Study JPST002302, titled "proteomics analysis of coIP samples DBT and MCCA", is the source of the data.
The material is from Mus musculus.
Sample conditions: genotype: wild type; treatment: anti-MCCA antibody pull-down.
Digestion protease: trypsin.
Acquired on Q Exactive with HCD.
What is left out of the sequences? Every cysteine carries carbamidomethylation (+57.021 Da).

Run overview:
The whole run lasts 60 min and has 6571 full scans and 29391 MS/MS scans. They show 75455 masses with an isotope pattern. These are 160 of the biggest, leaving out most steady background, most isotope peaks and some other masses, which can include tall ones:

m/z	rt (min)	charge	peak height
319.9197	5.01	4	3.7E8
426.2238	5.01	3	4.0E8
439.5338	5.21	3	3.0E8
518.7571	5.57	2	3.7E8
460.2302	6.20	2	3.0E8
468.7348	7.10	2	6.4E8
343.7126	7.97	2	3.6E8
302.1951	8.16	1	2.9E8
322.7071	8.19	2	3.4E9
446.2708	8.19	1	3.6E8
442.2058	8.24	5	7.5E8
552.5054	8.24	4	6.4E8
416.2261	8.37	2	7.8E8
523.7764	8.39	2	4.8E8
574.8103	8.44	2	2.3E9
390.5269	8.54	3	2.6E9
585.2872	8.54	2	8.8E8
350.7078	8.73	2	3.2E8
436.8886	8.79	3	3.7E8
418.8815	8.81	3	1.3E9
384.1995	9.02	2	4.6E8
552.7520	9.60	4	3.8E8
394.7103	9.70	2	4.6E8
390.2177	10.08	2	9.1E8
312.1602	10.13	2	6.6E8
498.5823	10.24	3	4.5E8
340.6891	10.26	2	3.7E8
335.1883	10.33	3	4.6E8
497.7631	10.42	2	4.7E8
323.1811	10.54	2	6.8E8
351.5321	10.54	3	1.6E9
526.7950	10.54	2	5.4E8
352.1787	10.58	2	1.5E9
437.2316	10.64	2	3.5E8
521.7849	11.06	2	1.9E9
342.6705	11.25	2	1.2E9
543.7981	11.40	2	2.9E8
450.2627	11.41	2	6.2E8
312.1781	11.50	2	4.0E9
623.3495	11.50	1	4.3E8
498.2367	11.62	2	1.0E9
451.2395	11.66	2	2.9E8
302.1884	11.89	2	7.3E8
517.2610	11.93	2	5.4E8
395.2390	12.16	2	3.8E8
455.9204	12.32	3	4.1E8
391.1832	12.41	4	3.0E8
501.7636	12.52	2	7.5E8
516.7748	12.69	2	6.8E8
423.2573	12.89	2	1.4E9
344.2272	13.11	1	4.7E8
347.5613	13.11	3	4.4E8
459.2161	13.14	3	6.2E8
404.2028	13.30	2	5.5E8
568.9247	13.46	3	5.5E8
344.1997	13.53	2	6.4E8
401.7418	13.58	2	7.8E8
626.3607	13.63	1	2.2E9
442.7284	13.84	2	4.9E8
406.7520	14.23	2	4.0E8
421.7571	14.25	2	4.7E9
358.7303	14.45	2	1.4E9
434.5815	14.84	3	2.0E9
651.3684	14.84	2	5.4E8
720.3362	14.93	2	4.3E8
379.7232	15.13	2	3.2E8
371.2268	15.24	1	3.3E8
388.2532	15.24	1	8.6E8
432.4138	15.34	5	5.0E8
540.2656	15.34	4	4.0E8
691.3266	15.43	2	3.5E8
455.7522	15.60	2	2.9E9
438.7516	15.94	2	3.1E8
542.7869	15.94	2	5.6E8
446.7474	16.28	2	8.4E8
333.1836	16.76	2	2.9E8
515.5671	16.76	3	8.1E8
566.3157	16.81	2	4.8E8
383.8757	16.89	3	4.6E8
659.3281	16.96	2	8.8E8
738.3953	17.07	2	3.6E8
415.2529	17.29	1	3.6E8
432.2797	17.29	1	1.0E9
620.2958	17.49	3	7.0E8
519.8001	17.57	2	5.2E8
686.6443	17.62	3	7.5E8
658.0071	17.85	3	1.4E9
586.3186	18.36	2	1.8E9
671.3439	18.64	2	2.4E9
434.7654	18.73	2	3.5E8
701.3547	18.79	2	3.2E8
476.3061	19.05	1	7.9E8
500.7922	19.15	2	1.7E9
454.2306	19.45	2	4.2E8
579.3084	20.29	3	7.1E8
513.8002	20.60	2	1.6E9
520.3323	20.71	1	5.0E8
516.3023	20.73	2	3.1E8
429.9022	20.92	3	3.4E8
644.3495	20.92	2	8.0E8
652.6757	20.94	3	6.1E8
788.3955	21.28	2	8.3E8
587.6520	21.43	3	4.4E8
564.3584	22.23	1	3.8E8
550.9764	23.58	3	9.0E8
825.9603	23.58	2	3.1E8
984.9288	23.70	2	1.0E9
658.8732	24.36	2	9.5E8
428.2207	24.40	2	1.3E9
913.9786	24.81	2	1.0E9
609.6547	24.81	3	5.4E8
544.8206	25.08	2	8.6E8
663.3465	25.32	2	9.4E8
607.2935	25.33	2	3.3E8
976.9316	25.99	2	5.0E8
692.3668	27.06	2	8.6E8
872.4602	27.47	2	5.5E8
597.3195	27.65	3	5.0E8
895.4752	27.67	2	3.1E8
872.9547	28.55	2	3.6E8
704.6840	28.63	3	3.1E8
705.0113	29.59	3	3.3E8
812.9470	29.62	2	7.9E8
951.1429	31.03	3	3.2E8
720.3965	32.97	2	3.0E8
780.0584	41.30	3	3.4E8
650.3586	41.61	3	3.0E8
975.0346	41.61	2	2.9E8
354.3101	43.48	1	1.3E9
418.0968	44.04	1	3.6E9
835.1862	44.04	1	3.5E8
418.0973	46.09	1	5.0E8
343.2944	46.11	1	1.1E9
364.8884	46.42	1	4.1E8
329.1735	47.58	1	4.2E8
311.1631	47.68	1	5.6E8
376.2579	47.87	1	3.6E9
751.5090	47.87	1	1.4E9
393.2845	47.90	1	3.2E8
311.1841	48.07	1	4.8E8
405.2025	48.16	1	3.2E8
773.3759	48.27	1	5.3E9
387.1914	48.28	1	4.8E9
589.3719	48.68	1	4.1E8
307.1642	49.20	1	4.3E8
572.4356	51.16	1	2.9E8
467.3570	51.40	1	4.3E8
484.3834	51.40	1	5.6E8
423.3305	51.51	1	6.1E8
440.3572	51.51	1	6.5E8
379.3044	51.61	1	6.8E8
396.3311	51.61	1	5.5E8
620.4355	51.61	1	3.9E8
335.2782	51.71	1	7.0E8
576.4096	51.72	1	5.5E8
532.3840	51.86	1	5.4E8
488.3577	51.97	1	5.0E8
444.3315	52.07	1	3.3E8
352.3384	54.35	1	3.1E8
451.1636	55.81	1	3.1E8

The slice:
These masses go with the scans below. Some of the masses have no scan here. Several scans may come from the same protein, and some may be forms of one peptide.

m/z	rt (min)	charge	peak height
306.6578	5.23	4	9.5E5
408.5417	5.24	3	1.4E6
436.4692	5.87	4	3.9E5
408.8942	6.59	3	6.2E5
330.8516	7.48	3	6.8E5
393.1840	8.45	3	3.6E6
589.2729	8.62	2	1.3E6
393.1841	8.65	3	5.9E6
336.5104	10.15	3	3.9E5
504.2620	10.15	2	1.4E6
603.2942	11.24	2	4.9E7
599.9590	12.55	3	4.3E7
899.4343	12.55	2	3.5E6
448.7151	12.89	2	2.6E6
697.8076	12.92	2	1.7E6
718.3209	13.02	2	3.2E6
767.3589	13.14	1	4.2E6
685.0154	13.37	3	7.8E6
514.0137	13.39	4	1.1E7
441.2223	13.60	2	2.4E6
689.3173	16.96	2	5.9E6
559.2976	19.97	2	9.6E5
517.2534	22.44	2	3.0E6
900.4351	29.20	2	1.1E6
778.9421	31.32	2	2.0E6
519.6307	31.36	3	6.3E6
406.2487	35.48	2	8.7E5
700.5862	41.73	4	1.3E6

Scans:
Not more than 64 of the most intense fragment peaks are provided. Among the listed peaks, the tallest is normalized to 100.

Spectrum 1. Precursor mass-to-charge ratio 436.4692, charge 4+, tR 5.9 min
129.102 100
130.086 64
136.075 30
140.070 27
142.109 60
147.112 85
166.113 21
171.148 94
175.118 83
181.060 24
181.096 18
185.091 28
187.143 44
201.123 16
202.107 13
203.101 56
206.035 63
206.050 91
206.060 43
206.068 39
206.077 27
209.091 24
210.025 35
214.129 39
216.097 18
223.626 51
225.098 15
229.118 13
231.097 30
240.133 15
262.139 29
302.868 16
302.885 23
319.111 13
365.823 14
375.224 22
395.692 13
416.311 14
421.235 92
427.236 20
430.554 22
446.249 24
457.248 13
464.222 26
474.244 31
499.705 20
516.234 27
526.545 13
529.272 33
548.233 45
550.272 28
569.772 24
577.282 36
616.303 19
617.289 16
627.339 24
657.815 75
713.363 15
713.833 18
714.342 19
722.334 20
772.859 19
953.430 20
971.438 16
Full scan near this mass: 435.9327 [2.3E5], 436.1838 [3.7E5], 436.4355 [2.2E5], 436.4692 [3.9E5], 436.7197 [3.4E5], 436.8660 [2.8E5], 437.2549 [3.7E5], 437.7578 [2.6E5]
Leading candidate: VVTESQKEQHSDLDK (prob. 99%)
Source protein: Peripherin (Prph, P15331)
Marked peaks:
y1: 147.11
y2: 262.14
y3: 375.22
y5: 577.28
y6: 714.34
y8: 971.44
y9^2: 550.27
y11^2: 657.82
y12^2: 722.33
y13^2: 772.86
y1-H2O: 129.10
y1-NH3: 130.09
y8-H2O: 953.43
a2: 171.15

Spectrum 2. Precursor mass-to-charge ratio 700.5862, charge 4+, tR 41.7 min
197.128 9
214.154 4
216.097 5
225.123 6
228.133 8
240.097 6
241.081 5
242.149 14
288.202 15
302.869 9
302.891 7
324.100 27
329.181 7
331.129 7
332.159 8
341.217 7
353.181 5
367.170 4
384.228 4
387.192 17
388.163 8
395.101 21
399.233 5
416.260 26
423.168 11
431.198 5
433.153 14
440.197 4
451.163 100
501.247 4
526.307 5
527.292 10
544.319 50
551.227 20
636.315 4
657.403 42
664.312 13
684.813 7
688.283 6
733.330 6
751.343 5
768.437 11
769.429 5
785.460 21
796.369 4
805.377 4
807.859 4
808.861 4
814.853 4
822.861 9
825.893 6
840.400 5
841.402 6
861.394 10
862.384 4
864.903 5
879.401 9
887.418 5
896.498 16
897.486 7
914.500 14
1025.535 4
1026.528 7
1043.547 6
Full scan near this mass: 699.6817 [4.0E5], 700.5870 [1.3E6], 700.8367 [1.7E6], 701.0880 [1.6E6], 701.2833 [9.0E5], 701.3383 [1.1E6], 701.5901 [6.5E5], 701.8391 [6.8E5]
Leading candidate: YCVQLSQIQAQISALEEQLQQIR, carrying an iron(III) ion in place of three protons (+52.911 Da) at an undetermined site (prob. 90%)
Source protein: Keratin, type I cytoskeletal 10 (KRT10, P13645, Homo sapiens) (or a close relative), a common contaminant
Marked peaks:
y2: 288.20
y3: 416.26
y4: 544.32
y5: 657.40
y6: 785.46
y7: 914.50
y14^2: 840.40
b2: 324.10
b3: 423.17
b4: 551.23
b5: 664.31
b6: 751.34
b7: 879.40
y3-NH3: 399.23
y4-H2O: 526.31
y4-NH3: 527.29
y6-NH3: 768.44
y7-H2O: 896.50
y13-NH3^2: 796.37
b6-H2O: 733.33
b7-H2O: 861.39
a5: 636.32
internal QL-CO: 214.15
internal SQ: 216.10
internal VQ: 228.13
internal QL: 242.15
internal QLS: 329.18
internal VQL: 341.22
internal CVQ: 388.16
internal CVQL: 501.25

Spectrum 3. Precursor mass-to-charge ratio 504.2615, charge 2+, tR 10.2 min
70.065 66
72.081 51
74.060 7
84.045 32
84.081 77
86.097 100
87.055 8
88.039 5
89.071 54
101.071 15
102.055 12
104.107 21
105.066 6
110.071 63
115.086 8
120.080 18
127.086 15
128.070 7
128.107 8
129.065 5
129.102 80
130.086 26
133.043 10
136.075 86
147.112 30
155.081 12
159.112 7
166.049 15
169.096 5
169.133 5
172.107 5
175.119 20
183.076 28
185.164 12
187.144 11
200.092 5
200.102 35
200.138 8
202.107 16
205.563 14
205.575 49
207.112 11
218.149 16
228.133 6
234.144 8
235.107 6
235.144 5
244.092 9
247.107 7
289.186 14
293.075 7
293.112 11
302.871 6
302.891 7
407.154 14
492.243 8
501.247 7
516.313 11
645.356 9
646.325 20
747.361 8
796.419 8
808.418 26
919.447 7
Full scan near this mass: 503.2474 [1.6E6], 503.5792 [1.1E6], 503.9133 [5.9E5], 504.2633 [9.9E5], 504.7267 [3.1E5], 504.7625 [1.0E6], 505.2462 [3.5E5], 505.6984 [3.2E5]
Leading candidate: AQYENIAAK (prob. 99%)
Source protein: Peripherin (Prph, P15331)
Marked peaks:
y1: 147.11
y2: 218.15
y3: 289.19
y5: 516.31
y6: 645.36
y7: 808.42
b2: 200.10
y1-H2O: 129.10
y1-NH3: 130.09
y2-H2O: 200.14
y8-NH3: 919.45
b2-NH3: 183.08
a2: 172.11
internal YEN: 407.15
immonium E-H2O: 84.05
immonium K-NH3: 84.08
immonium L/I: 86.10
immonium N: 87.06
immonium Q: 101.07
immonium E: 102.06
immonium Y: 136.08

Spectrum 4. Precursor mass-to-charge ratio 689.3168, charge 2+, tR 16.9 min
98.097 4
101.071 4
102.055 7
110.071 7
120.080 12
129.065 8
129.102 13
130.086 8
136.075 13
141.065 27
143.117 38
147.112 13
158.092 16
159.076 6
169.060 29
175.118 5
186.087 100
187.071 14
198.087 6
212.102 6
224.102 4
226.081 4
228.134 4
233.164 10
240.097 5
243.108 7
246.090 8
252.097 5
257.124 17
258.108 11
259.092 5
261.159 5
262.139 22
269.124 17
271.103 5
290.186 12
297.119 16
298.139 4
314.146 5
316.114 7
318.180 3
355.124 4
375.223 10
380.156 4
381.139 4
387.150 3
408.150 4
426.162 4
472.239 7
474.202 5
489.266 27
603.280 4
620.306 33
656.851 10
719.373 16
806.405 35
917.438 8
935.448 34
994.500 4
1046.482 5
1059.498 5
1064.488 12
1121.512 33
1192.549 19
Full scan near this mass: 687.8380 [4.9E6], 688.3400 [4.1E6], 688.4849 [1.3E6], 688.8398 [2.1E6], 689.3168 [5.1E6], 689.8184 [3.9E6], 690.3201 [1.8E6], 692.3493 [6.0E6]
Leading candidate: ANAGEESVMNLDK (prob. 99%)
Source protein: Succinate dehydrogenase [ubiquinone] flavoprotein subunit, mitochondrial (Sdha, Q8K2B3)
Marked peaks:
y1: 147.11
y2: 262.14
y3: 375.22
y4: 489.27
y5: 620.31
y6: 719.37
y7: 806.41
y8: 935.45
y9: 1064.49
y10: 1121.51
y11: 1192.55
b2: 186.09
b3: 257.12
b4: 314.15
y1-H2O: 129.10
y1-NH3: 130.09
y4-NH3: 472.24
y5-NH3: 603.28
y8-H2O: 917.44
y9-H2O: 1046.48
b2-NH3: 169.06
b3-NH3: 240.10
b4-NH3: 297.12
b5-NH3: 426.16
a2: 158.09
internal AG-CO: 101.07
internal AG: 129.07
internal GE-CO: 159.08
internal GE: 187.07
internal NL: 228.13
internal NAG: 243.11
internal MN: 246.09
internal AGE: 258.11
internal EE: 259.09
internal GEE: 316.11
internal AGEE: 387.15
internal MNLD: 474.20
immonium E: 102.06

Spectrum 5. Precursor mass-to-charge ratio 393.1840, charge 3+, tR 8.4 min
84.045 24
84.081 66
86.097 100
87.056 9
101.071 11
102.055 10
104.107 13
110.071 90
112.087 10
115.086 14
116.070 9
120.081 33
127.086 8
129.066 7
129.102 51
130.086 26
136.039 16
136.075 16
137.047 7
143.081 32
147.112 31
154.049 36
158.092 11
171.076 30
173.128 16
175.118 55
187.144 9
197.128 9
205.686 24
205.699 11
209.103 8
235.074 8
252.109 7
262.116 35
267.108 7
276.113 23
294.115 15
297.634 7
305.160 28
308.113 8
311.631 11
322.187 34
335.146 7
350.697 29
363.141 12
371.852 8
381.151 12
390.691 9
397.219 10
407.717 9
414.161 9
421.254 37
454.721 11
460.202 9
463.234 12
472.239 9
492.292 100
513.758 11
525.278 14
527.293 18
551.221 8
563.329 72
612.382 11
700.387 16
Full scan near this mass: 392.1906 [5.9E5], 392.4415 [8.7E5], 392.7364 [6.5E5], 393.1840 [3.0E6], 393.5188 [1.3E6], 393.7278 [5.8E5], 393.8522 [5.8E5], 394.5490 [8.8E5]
Leading candidate: SM(+15.99)Q(+0.98)NHAAVFR (prob. 85%) or SM(+15.99)QN(+0.98)HAAVFR (prob. 15%)
Source protein: Succinate dehydrogenase [ubiquinone] flavoprotein subunit, mitochondrial (Sdha, Q8K2B3)
Marked peaks, assuming the first:
y1: 175.12
y2: 322.19
y3: 421.25
y4: 492.29
y5: 563.33
y6: 700.39
y6^2: 350.70
y7^2: 407.72
y8^2: 472.24
b2: 235.07
b5^2: 308.11
y1-NH3: 158.09
y2-NH3: 305.16
b2-CH4SO: 171.08
b4-CH4SO: 414.16
b5-CH4SO: 551.22
p-CH4SO^3: 371.85
internal Q(+0.98)NH: 381.15
immonium N: 87.06
immonium H: 110.07
immonium R-NH3: 112.09
immonium F: 120.08

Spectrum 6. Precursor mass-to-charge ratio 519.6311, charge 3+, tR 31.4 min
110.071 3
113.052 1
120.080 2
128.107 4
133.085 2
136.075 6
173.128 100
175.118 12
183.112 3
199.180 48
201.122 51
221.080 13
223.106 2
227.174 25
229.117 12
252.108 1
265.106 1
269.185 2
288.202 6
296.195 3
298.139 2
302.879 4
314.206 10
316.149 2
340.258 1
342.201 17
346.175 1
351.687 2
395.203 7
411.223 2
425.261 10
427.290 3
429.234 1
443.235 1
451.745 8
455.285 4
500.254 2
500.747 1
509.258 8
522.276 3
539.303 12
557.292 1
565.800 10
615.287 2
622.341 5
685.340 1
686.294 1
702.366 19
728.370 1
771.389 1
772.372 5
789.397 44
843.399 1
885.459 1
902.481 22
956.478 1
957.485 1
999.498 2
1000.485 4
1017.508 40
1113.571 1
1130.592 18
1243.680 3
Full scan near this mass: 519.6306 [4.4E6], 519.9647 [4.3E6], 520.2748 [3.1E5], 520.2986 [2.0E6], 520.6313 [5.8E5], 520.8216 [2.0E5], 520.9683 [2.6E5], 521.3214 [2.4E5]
Leading candidate: SLILLDLSYNHLR (prob. 99%)
Source protein: Fibromodulin (Fmod, P50608)
Marked peaks:
y1: 175.12
y2: 288.20
y3: 425.26
y4: 539.30
y5: 702.37
y5^2: 351.69
y6: 789.40
y6^2: 395.20
y7: 902.48
y7^2: 451.75
y8: 1017.51
y8^2: 509.26
y9: 1130.59
y9^2: 565.80
y10: 1243.68
y10^2: 622.34
b2: 201.12
b3: 314.21
b4: 427.29
y4-NH3: 522.28
y5-NH3: 685.34
y6-H2O: 771.39
y6-NH3: 772.37
y7-NH3: 885.46
y7-NH3^2: 443.24
y8-H2O: 999.50
y8-NH3: 1000.49
y8-H2O^2: 500.25
y8-NH3^2: 500.75
y9-NH3: 1113.57
b2-H2O: 183.11
b3-H2O: 296.20
a2: 173.13
internal LI-CO: 199.18
internal LI: 227.17
internal LD: 229.12
internal NH: 252.11
internal DLS-H2O: 298.14
internal DLS: 316.15
internal LIL: 340.26
internal LLD: 342.20
internal LDLS: 429.23
internal ILLD: 455.29
immonium H: 110.07
immonium Y: 136.08

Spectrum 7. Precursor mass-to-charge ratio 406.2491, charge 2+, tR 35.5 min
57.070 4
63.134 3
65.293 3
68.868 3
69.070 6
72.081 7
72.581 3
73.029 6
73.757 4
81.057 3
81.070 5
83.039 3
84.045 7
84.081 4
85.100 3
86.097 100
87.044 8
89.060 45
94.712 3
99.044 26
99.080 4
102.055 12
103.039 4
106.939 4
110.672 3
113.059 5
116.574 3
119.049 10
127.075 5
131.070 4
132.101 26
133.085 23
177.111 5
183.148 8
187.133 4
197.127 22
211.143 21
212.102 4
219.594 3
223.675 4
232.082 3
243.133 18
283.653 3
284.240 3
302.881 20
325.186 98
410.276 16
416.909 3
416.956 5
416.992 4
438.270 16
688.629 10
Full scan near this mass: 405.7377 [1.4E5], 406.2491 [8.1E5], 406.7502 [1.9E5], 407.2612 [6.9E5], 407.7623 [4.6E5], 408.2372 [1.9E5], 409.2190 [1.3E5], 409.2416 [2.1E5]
Leading candidate: (+26.02)-LANLIEI (prob. 90%)
Source protein: Fibromodulin (Fmod, P50608) (or a close relative)
Marked peaks:
y1: 132.10
b2: 211.14
b3: 325.19
b4: 438.27
y2-H2O: 243.13
a2: 183.15
a4: 410.28
immonium E-H2O: 84.05
immonium L/I: 86.10
immonium E: 102.06

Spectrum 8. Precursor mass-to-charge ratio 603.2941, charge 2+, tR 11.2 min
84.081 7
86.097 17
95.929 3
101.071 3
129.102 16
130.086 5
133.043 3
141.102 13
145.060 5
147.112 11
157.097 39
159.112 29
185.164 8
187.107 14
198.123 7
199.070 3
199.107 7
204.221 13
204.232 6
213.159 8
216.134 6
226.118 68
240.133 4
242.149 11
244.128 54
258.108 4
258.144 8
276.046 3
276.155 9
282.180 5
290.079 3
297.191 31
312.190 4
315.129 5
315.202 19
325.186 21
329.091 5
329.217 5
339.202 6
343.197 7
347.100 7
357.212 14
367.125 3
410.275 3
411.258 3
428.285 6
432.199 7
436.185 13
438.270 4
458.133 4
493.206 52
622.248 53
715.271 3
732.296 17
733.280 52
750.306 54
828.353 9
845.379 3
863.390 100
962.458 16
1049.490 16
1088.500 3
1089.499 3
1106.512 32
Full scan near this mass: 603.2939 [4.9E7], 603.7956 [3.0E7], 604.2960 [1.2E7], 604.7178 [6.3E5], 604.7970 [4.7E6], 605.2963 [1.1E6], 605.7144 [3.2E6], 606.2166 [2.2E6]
Leading candidate: VGSVLQEGCEK (prob. 99%)
Source protein: Succinate dehydrogenase [ubiquinone] flavoprotein subunit, mitochondrial (Sdha, Q8K2B3)
Marked peaks:
y1: 147.11
y2: 276.16
y3: 436.19
y4: 493.21
y5: 622.25
y6: 750.31
y7: 863.39
y7^2: 432.20
y8: 962.46
y9: 1049.49
y10: 1106.51
b2: 157.10
b3: 244.13
b4: 343.20
y1-NH3: 130.09
y2-H2O: 258.14
y6-H2O: 732.30
y6-NH3: 733.28
y7-H2O: 845.38
y10-H2O: 1088.50
b3-H2O: 226.12
b4-H2O: 325.19
b5-H2O: 438.27
a2: 129.10
a3: 216.13
a4: 315.20
internal GS: 145.06
internal SV-CO: 159.11
internal VL-CO: 185.16
internal SV: 187.11
internal VL: 213.16
internal LQ: 242.15
internal QE: 258.11
internal CE: 290.08
internal QEG: 315.13
internal EGC-H2O: 329.09
internal EGC: 347.10
internal GSVL: 357.21
immonium K-NH3: 84.08
immonium L/I: 86.10
immonium Q: 101.07
immonium C(cam): 133.04
y10-H2O+i: 1089.50

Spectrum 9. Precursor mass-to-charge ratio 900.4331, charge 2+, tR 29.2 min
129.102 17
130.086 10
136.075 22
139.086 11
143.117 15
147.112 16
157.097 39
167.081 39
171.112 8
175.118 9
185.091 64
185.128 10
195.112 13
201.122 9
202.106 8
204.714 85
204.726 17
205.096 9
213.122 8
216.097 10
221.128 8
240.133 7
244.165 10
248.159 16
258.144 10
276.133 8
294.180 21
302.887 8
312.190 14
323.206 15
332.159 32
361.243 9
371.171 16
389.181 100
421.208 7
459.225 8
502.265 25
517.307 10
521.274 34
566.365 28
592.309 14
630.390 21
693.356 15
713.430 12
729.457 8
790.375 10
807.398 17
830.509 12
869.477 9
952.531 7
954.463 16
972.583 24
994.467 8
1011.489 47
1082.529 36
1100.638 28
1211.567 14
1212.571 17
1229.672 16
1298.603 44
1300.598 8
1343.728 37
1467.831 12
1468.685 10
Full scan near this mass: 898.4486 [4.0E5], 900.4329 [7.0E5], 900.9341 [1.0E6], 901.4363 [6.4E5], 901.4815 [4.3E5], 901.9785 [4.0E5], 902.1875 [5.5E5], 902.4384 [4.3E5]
Leading candidate: (+42.01)-AAFGLSEAGFNTACLTK (prob. 85%)
Source protein: Succinate dehydrogenase [ubiquinone] flavoprotein subunit, mitochondrial (Sdha, Q8K2B3)
Marked peaks:
y1: 147.11
y2: 248.16
y3: 361.24
y4: 521.27
y5: 592.31
y6: 693.36
y7: 807.40
y8: 954.46
y9: 1011.49
y10: 1082.53
y11: 1211.57
y12: 1298.60
b2: 185.09
b3: 332.16
b4: 389.18
b5: 502.27
y1-H2O: 129.10
y1-NH3: 130.09
y7-NH3: 790.38
y9-NH3: 994.47
b2-H2O: 167.08
b4-H2O: 371.17
a2: 157.10
internal GL-CO: 143.12
internal GL: 171.11
internal LS: 201.12
internal FG: 205.10
internal NT: 216.10
internal GLS-H2O: 240.13
internal GLS: 258.14
internal AFG: 276.13
y11+i: 1212.57

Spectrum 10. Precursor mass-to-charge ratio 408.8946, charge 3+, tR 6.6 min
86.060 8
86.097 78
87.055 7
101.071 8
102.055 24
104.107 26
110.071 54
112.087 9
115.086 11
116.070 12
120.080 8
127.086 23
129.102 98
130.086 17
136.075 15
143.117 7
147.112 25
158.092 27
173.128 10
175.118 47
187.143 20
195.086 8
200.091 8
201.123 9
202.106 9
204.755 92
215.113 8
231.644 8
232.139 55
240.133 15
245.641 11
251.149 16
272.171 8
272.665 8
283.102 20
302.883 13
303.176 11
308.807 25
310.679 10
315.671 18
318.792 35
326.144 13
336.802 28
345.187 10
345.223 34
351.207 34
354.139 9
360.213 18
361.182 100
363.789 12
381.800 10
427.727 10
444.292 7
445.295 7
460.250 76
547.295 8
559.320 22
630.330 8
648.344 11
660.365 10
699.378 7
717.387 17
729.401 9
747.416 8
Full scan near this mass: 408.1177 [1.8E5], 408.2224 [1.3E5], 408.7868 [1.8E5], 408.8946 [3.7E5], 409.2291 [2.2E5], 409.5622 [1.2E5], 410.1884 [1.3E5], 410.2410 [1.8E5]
Leading candidate: EKLHGTVVEGR (prob. 99%)
Source protein: RNA binding protein fox-1 homolog 1 (Rbfox1, Q9JJ43) (or a close relative)
Marked peaks:
y1: 175.12
y2: 232.14
y3: 361.18
y4: 460.25
y5: 559.32
y6: 660.37
y7: 717.39
y8^2: 427.73
y1-NH3: 158.09
y2-NH3: 215.11
y7-H2O: 699.38
b2-H2O: 240.13
b4-H2O^2: 245.64
b5-H2O: 547.30
b6-H2O: 648.34
b7-H2O: 747.42
a1: 102.06
internal TV-CO: 173.13
internal HG: 195.09
internal TV: 201.12
internal LH: 251.15
immonium L/I: 86.10
immonium H: 110.07
immonium R-NH3: 112.09

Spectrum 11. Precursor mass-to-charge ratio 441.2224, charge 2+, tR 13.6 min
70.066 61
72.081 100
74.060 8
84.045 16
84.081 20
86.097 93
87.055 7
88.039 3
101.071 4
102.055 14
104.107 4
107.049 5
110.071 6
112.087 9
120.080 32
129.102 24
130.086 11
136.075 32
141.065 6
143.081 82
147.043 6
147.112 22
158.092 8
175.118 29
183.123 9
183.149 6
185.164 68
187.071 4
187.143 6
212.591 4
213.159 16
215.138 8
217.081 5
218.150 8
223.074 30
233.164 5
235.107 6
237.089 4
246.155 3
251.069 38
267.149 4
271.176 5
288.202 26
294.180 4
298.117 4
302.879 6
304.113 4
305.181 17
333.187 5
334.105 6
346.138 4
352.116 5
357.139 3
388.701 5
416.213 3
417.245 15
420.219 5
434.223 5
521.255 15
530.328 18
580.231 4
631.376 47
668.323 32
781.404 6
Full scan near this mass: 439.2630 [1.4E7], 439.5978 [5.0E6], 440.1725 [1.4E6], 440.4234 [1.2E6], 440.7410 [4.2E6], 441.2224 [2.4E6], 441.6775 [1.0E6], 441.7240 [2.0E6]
Leading candidate: SM(+31.99)TLEIR (prob. 90%)
Source protein: Succinate dehydrogenase [ubiquinone] flavoprotein subunit, mitochondrial (Sdha, Q8K2B3)
Marked peaks:
y1: 175.12
y2: 288.20
y3: 417.25
y4: 530.33
y5: 631.38
b2: 251.07
b3: 352.12
y1-NH3: 158.09
y2-NH3: 271.18
y6-H2O^2: 388.70
b3-H2O: 334.11
a2: 223.07
immonium T: 74.06
immonium E-H2O: 84.05
immonium L/I: 86.10
immonium E: 102.06
immonium R-NH3: 112.09

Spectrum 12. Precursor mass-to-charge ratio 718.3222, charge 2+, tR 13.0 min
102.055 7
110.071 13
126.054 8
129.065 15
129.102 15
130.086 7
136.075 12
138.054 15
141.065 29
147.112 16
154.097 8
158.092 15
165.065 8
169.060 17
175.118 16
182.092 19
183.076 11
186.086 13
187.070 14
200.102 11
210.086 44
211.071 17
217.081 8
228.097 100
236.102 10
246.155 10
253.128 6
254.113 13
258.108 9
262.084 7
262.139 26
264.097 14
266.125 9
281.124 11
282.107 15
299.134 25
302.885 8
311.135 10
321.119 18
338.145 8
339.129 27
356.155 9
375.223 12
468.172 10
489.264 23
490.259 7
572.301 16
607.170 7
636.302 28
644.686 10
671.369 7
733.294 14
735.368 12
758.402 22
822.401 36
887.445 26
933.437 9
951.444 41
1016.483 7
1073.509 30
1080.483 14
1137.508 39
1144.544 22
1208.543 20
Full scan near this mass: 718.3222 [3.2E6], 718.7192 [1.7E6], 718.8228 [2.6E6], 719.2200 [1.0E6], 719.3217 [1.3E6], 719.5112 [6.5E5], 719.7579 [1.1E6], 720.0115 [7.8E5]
Leading candidate: (+42.01)-ANAGEESVM(+15.99)NLDK (prob. 25%)
Source protein: Succinate dehydrogenase [ubiquinone] flavoprotein subunit, mitochondrial (Sdha, Q8K2B3), if the peptide is right
Marked peaks:
y1: 147.11
y2: 262.14
y3: 375.22
y4: 489.26
y5: 636.30
y6: 735.37
y7: 822.40
y8: 951.44
y9: 1080.48
y10: 1137.51
y11: 1208.54
b2: 228.10
b3: 299.13
b4: 356.16
y1-H2O: 129.10
y1-NH3: 130.09
y5-CH4SO: 572.30
y6-CH4SO: 671.37
y7-CH4SO: 758.40
y8-CH4SO: 887.45
y8-H2O: 933.44
y9-CH4SO: 1016.48
y10-CH4SO: 1073.51
y11-CH4SO: 1144.54
b2-H2O: 210.09
b2-NH3: 211.07
b3-H2O: 281.12
b3-NH3: 282.11
b4-H2O: 338.15
b4-NH3: 339.13
b5-NH3: 468.17
a2: 200.10
internal AG: 129.07
internal NA-CO: 158.09
internal GE-H2O: 169.06
internal NA: 186.09
internal GE: 187.07
internal ES: 217.08
internal AGE: 258.11
internal M(+15.99)N: 262.08
immonium E: 102.06

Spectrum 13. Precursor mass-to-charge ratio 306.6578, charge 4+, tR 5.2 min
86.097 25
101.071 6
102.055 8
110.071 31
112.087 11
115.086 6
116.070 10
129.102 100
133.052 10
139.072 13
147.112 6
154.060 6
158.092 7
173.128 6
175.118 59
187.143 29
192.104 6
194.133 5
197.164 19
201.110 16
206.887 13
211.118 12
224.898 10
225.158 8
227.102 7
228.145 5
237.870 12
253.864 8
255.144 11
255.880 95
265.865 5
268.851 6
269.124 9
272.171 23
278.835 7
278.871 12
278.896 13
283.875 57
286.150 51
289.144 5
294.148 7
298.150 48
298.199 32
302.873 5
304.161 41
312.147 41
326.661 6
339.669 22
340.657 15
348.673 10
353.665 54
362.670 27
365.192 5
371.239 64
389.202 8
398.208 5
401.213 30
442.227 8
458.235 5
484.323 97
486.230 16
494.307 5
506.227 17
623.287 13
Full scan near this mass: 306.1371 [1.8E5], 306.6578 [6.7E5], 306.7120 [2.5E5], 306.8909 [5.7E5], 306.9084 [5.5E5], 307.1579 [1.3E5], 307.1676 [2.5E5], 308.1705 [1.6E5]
Leading candidate: unidentified

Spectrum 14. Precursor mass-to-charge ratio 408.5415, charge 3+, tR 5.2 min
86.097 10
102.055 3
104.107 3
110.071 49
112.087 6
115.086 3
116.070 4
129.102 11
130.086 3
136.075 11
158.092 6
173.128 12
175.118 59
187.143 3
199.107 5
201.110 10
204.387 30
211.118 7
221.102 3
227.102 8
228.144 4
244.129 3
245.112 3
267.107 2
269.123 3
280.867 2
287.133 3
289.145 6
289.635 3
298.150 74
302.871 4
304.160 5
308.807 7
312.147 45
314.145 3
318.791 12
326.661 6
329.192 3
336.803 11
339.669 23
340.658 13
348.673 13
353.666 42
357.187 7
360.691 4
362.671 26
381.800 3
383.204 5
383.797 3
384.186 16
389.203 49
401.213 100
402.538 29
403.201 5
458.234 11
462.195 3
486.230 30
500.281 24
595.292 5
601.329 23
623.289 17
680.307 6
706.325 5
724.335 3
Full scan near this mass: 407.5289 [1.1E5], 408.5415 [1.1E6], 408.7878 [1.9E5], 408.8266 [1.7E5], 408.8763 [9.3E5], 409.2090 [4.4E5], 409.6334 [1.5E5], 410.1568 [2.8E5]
Leading candidate: not identified

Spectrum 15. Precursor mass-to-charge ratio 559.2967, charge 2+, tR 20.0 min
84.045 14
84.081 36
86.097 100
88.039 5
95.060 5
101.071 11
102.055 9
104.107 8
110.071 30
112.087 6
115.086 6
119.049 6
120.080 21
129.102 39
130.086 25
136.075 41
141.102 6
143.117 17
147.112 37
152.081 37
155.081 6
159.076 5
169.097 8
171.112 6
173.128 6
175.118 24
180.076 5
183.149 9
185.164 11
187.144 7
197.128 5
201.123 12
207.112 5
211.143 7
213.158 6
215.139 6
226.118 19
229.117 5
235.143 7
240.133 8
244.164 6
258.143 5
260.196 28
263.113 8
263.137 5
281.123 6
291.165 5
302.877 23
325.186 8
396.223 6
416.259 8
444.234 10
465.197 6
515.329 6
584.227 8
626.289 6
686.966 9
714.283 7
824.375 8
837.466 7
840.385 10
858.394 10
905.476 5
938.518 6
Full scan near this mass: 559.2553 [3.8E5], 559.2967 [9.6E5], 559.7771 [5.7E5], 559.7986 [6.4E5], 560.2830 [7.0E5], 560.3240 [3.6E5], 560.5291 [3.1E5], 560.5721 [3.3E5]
Leading candidate: (+42.01)-HTLSYVDIK (prob. 85%)
Source protein: Succinate dehydrogenase [ubiquinone] flavoprotein subunit, mitochondrial (Sdha, Q8K2B3)
Marked peaks:
y1: 147.11
y2: 260.20
y7: 837.47
y8: 938.52
b1: 180.08
b2: 281.12
b7: 858.39
y1-H2O: 129.10
y1-NH3: 130.09
b2-H2O: 263.11
b5-H2O: 626.29
b7-H2O: 840.39
a1: 152.08
internal LS-CO: 173.13
internal TL-CO: 187.14
internal TL-H2O: 197.13
internal LS: 201.12
internal TL: 215.14
internal DI: 229.12
internal YV-CO: 235.14
internal YV: 263.14
internal SYVD: 465.20
immonium K-NH3: 84.08
immonium L/I: 86.10
immonium D: 88.04
immonium H: 110.07
immonium Y: 136.08

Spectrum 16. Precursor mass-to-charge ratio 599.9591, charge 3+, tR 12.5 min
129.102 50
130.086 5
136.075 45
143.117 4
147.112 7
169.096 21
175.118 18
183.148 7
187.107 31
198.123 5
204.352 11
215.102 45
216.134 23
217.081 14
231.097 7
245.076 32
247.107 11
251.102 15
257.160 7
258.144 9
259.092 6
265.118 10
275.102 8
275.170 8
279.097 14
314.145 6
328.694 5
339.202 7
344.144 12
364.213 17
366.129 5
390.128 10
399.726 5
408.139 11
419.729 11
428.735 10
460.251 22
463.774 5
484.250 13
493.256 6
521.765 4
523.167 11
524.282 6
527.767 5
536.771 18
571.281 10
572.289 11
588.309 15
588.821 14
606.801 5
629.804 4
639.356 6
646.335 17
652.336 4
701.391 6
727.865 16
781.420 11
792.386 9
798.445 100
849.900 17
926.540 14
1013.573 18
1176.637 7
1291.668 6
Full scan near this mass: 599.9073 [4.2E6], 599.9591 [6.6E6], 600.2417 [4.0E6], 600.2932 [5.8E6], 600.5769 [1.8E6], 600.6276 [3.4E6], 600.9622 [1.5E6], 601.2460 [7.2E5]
Leading candidate: VDEYDYSKPIQGQQK (prob. 99%)
Source protein: Succinate dehydrogenase [ubiquinone] flavoprotein subunit, mitochondrial (Sdha, Q8K2B3)
Marked peaks:
y1: 147.11
y2: 275.17
y4: 460.25
y5: 588.31
y6: 701.39
y7: 798.45
y7^2: 399.73
y8: 926.54
y8^2: 463.77
y9: 1013.57
y10: 1176.64
y10^2: 588.82
y11: 1291.67
y11^2: 646.34
y12^2: 727.87
y13^2: 792.39
y14^2: 849.90
b2: 215.10
b3: 344.14
y1-H2O: 129.10
y1-NH3: 130.09
y2-H2O: 257.16
y2-NH3: 258.14
y5-NH3: 571.28
y7-NH3: 781.42
a2: 187.11
internal SK-H2O: 198.12
internal SK: 216.13
internal DE-CO: 217.08
internal DE: 245.08
internal YS: 251.10
internal YD: 279.10
internal QGQ: 314.15
internal PIQ: 339.20
internal DYS: 366.13
internal DEY-H2O: 390.13
internal DEY: 408.14
internal DEYD: 523.17
internal PIQGQ: 524.28
internal PIQGQQ: 652.34
immonium Y: 136.08

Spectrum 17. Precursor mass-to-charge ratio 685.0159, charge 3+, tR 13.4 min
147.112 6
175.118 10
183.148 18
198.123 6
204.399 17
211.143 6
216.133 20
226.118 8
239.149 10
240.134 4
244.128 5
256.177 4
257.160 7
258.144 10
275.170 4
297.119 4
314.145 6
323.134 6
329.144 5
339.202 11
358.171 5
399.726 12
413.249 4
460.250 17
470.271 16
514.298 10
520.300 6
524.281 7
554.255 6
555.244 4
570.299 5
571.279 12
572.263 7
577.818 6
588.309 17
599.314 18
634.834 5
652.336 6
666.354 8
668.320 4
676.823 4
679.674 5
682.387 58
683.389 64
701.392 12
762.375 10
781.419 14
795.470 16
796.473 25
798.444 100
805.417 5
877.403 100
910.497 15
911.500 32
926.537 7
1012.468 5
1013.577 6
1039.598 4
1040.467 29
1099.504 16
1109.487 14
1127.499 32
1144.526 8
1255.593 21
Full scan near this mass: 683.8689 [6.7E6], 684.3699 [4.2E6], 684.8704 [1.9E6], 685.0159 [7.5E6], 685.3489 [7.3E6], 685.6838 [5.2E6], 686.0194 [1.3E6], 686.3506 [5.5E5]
Relative to scan 16, the neutral mass is about 255.17 Da heavier. Recurring here: scan 16's y2, y4, y5, y6, y7, y7^2, y8 and y9. Moved by the same mass: that scan's b2 to 470.27 (b4 here), b3 to 599.31 (b5 here).
Leading candidate: VRVDEYDYSKPIQGQQK (prob. 99%)
Source protein: Succinate dehydrogenase [ubiquinone] flavoprotein subunit, mitochondrial (Sdha, Q8K2B3)
Marked peaks:
y1: 147.11
y2: 275.17
y4: 460.25
y5: 588.31
y6: 701.39
y7: 798.44
y7^2: 399.73
y8: 926.54
y9: 1013.58
b2: 256.18
b4: 470.27
b5: 599.31
b6: 762.38
b7: 877.40
b8: 1040.47
b9: 1127.50
b10: 1255.59
b11^2: 676.82
y2-H2O: 257.16
y2-NH3: 258.14
y5-NH3: 571.28
y7-NH3: 781.42
b2-NH3: 239.15
b9-H2O: 1109.49
b9-H2O^2: 555.24
a8: 1012.47
a9: 1099.50
internal PI-CO: 183.15
internal SK-H2O: 198.12
internal PI: 211.14
internal SK: 216.13
internal QGQ: 314.15
internal PIQ: 339.20
internal PIQGQ: 524.28
internal PIQGQQ: 652.34

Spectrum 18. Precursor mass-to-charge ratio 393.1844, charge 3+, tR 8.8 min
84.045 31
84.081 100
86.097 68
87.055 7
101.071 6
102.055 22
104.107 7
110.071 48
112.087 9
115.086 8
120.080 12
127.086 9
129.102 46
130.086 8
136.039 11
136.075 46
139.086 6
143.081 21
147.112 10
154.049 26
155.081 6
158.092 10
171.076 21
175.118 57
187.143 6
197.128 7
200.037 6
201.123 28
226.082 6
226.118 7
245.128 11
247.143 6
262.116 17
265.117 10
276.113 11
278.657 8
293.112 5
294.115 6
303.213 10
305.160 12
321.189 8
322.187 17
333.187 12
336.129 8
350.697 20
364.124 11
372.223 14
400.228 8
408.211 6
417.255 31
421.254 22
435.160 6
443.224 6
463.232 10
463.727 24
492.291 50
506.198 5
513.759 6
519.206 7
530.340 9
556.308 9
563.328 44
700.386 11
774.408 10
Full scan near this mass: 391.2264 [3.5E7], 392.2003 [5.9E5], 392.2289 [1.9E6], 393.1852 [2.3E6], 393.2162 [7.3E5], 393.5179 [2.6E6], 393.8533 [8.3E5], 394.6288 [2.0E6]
The same precursor as scan 5 and at about the same time. A modification may sit on another residue here, which would move the fragments between the two sites. Shared peaks include that scan's y1, y2, y3, y4, y5, y6 and y6^2.
Leading candidate: SM(+15.99)QN(+0.98)HAAVFR (prob. 90%) or SM(+15.99)Q(+0.98)NHAAVFR (prob. 10%)
Source protein: Succinate dehydrogenase [ubiquinone] flavoprotein subunit, mitochondrial (Sdha, Q8K2B3)
Marked peaks, assuming the first:
y1: 175.12
y2: 322.19
y3: 421.25
y4: 492.29
y5: 563.33
y6: 700.39
y6^2: 350.70
y7^2: 408.21
y1-NH3: 158.09
y2-NH3: 305.16
y8-NH3^2: 463.73
b2-CH4SO: 171.08
immonium Q-NH3: 84.05
immonium Q: 101.07
immonium H: 110.07
immonium R-NH3: 112.09
immonium F: 120.08

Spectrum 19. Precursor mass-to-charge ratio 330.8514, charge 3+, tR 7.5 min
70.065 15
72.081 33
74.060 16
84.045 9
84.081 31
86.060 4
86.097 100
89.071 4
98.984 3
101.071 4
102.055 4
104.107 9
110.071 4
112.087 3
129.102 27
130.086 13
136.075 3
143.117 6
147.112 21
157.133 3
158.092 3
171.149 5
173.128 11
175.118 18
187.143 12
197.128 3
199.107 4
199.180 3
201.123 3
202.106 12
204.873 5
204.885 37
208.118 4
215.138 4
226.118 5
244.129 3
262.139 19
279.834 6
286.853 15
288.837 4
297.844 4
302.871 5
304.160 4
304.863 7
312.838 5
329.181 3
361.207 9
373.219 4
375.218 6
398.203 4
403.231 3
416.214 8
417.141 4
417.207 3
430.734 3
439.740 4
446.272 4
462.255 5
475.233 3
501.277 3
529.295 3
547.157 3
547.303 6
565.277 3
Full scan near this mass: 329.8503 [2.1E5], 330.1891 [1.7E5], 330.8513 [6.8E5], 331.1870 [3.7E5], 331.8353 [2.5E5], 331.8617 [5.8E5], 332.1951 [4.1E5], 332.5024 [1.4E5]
Leading candidate: DKATLTVDK (prob. 75%)
Source protein: Igh protein (Igh, Q2KHS9), if the peptide is right
Marked peaks:
y1: 147.11
y1^2: 74.06
y2: 262.14
y3: 361.21
y4: 462.26
b2: 244.13
b4: 416.21
b5: 529.30
y1-H2O: 129.10
y1-NH3: 130.09
b2-H2O: 226.12
b4-H2O: 398.20
internal TV-CO: 173.13
internal TL-CO: 187.14
internal TL-H2O: 197.13
internal TV: 201.12
internal TL: 215.14
immonium V: 72.08
immonium K-NH3: 84.08
immonium L/I: 86.10

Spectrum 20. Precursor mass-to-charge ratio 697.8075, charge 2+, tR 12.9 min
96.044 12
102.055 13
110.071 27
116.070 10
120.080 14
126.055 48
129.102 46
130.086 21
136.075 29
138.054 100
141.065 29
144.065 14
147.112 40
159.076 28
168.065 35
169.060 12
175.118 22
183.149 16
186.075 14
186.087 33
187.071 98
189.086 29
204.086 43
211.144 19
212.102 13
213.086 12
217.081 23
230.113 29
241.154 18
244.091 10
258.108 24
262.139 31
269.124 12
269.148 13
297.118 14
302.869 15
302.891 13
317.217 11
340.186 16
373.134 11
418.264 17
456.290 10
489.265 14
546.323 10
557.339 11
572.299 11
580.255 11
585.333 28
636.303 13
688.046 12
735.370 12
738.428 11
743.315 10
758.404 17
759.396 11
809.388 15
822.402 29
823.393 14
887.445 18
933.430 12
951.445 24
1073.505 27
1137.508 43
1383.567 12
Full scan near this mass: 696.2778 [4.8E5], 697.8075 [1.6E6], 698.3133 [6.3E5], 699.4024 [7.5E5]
Compared with scan 4, the neutral mass is about 16.98 Da heavier. Shared peaks include scan 4's y1, y2 and y4.
Leading candidate: AN(+0.98)AGEESVM(+15.99)NLDK (prob. 98%)
Source protein: Succinate dehydrogenase [ubiquinone] flavoprotein subunit, mitochondrial (Sdha, Q8K2B3)
Marked peaks:
y1: 147.11
y2: 262.14
y4: 489.27
y5: 636.30
y6: 735.37
y7: 822.40
y8: 951.45
y10: 1137.51
b2: 187.07
b3: 258.11
y1-H2O: 129.10
y1-NH3: 130.09
y5-CH4SO: 572.30
y7-CH4SO: 758.40
y8-CH4SO: 887.45
y8-H2O: 933.43
y10-CH4SO: 1073.51
b2-H2O: 169.06
b4-H2O: 297.12
a2: 159.08
a3: 230.11
internal N(+0.98)AG: 244.09
internal N(+0.98)AGE: 373.13
immonium E: 102.06

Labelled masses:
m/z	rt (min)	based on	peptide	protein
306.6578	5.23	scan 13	unknown	-
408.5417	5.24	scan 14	unknown	-
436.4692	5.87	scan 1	VVTESQKEQHSDLDK	Prph
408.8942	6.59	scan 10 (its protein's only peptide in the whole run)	EKLHGTVVEGR	Rbfox1 (or a close relative) (rests on one peptide)
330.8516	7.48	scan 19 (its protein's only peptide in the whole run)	DKATLTVDK (uncertain)	Igh, if the peptide is right (rests on one peptide)
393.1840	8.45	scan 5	SM(+15.99)Q(+0.98)NHAAVFR (site uncertain)	Sdha
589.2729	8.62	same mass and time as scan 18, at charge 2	SM(+15.99)QN(+0.98)HAAVFR (site uncertain)	Sdha
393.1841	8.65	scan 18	SM(+15.99)QN(+0.98)HAAVFR (site uncertain)	Sdha
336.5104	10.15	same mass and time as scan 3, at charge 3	AQYENIAAK	Prph
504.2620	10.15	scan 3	AQYENIAAK	Prph
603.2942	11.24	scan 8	VGSVLQEGCEK	Sdha
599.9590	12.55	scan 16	VDEYDYSKPIQGQQK	Sdha
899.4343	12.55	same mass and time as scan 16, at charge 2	VDEYDYSKPIQGQQK	Sdha
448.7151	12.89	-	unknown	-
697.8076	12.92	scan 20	AN(+0.98)AGEESVM(+15.99)NLDK	Sdha
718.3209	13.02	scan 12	(+42.01)-ANAGEESVM(+15.99)NLDK (only a guess)	Sdha, if the peptide is right
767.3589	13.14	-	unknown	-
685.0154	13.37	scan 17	VRVDEYDYSKPIQGQQK	Sdha
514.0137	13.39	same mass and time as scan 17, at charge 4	VRVDEYDYSKPIQGQQK	Sdha
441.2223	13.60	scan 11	SM(+31.99)TLEIR	Sdha
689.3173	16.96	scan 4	ANAGEESVMNLDK	Sdha
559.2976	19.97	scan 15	(+42.01)-HTLSYVDIK	Sdha
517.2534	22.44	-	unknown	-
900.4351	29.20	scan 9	(+42.01)-AAFGLSEAGFNTACLTK	Sdha
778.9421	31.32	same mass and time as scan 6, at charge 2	SLILLDLSYNHLR	Fmod
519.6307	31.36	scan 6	SLILLDLSYNHLR	Fmod
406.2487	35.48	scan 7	(+26.02)-LANLIEI	Fmod (or a close relative)
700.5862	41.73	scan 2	YCVQLSQIQAQISALEEQLQQIR + an iron(III) ion in place of three protons (+52.911 Da) (site open)	KRT10 of Homo sapiens (or a close relative), a contaminant

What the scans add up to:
- Scans 1 and 3: 2 peptides of Peripherin (Prph, P15331). These scans cover residues 274-282 and 455-469 of its 475 residues.
- Scans 4, 5, 8, 9, 11, 15, 16, 17, 18 and 20: 8 peptides of Succinate dehydrogenase [ubiquinone] flavoprotein subunit, mitochondrial (Sdha, Q8K2B3). These scans cover residues 76-92, 346-352, 486-498, 518-538, 599-615 and 625-633 of its 664 residues. Scan 12 may belong here too.
- Scans 6 and 7: 2 peptides of Fibromodulin (Fmod, P50608). These scans cover residues 224-236 and 370-376 of its 376 residues. 1 of the peptides could also come from a close relative.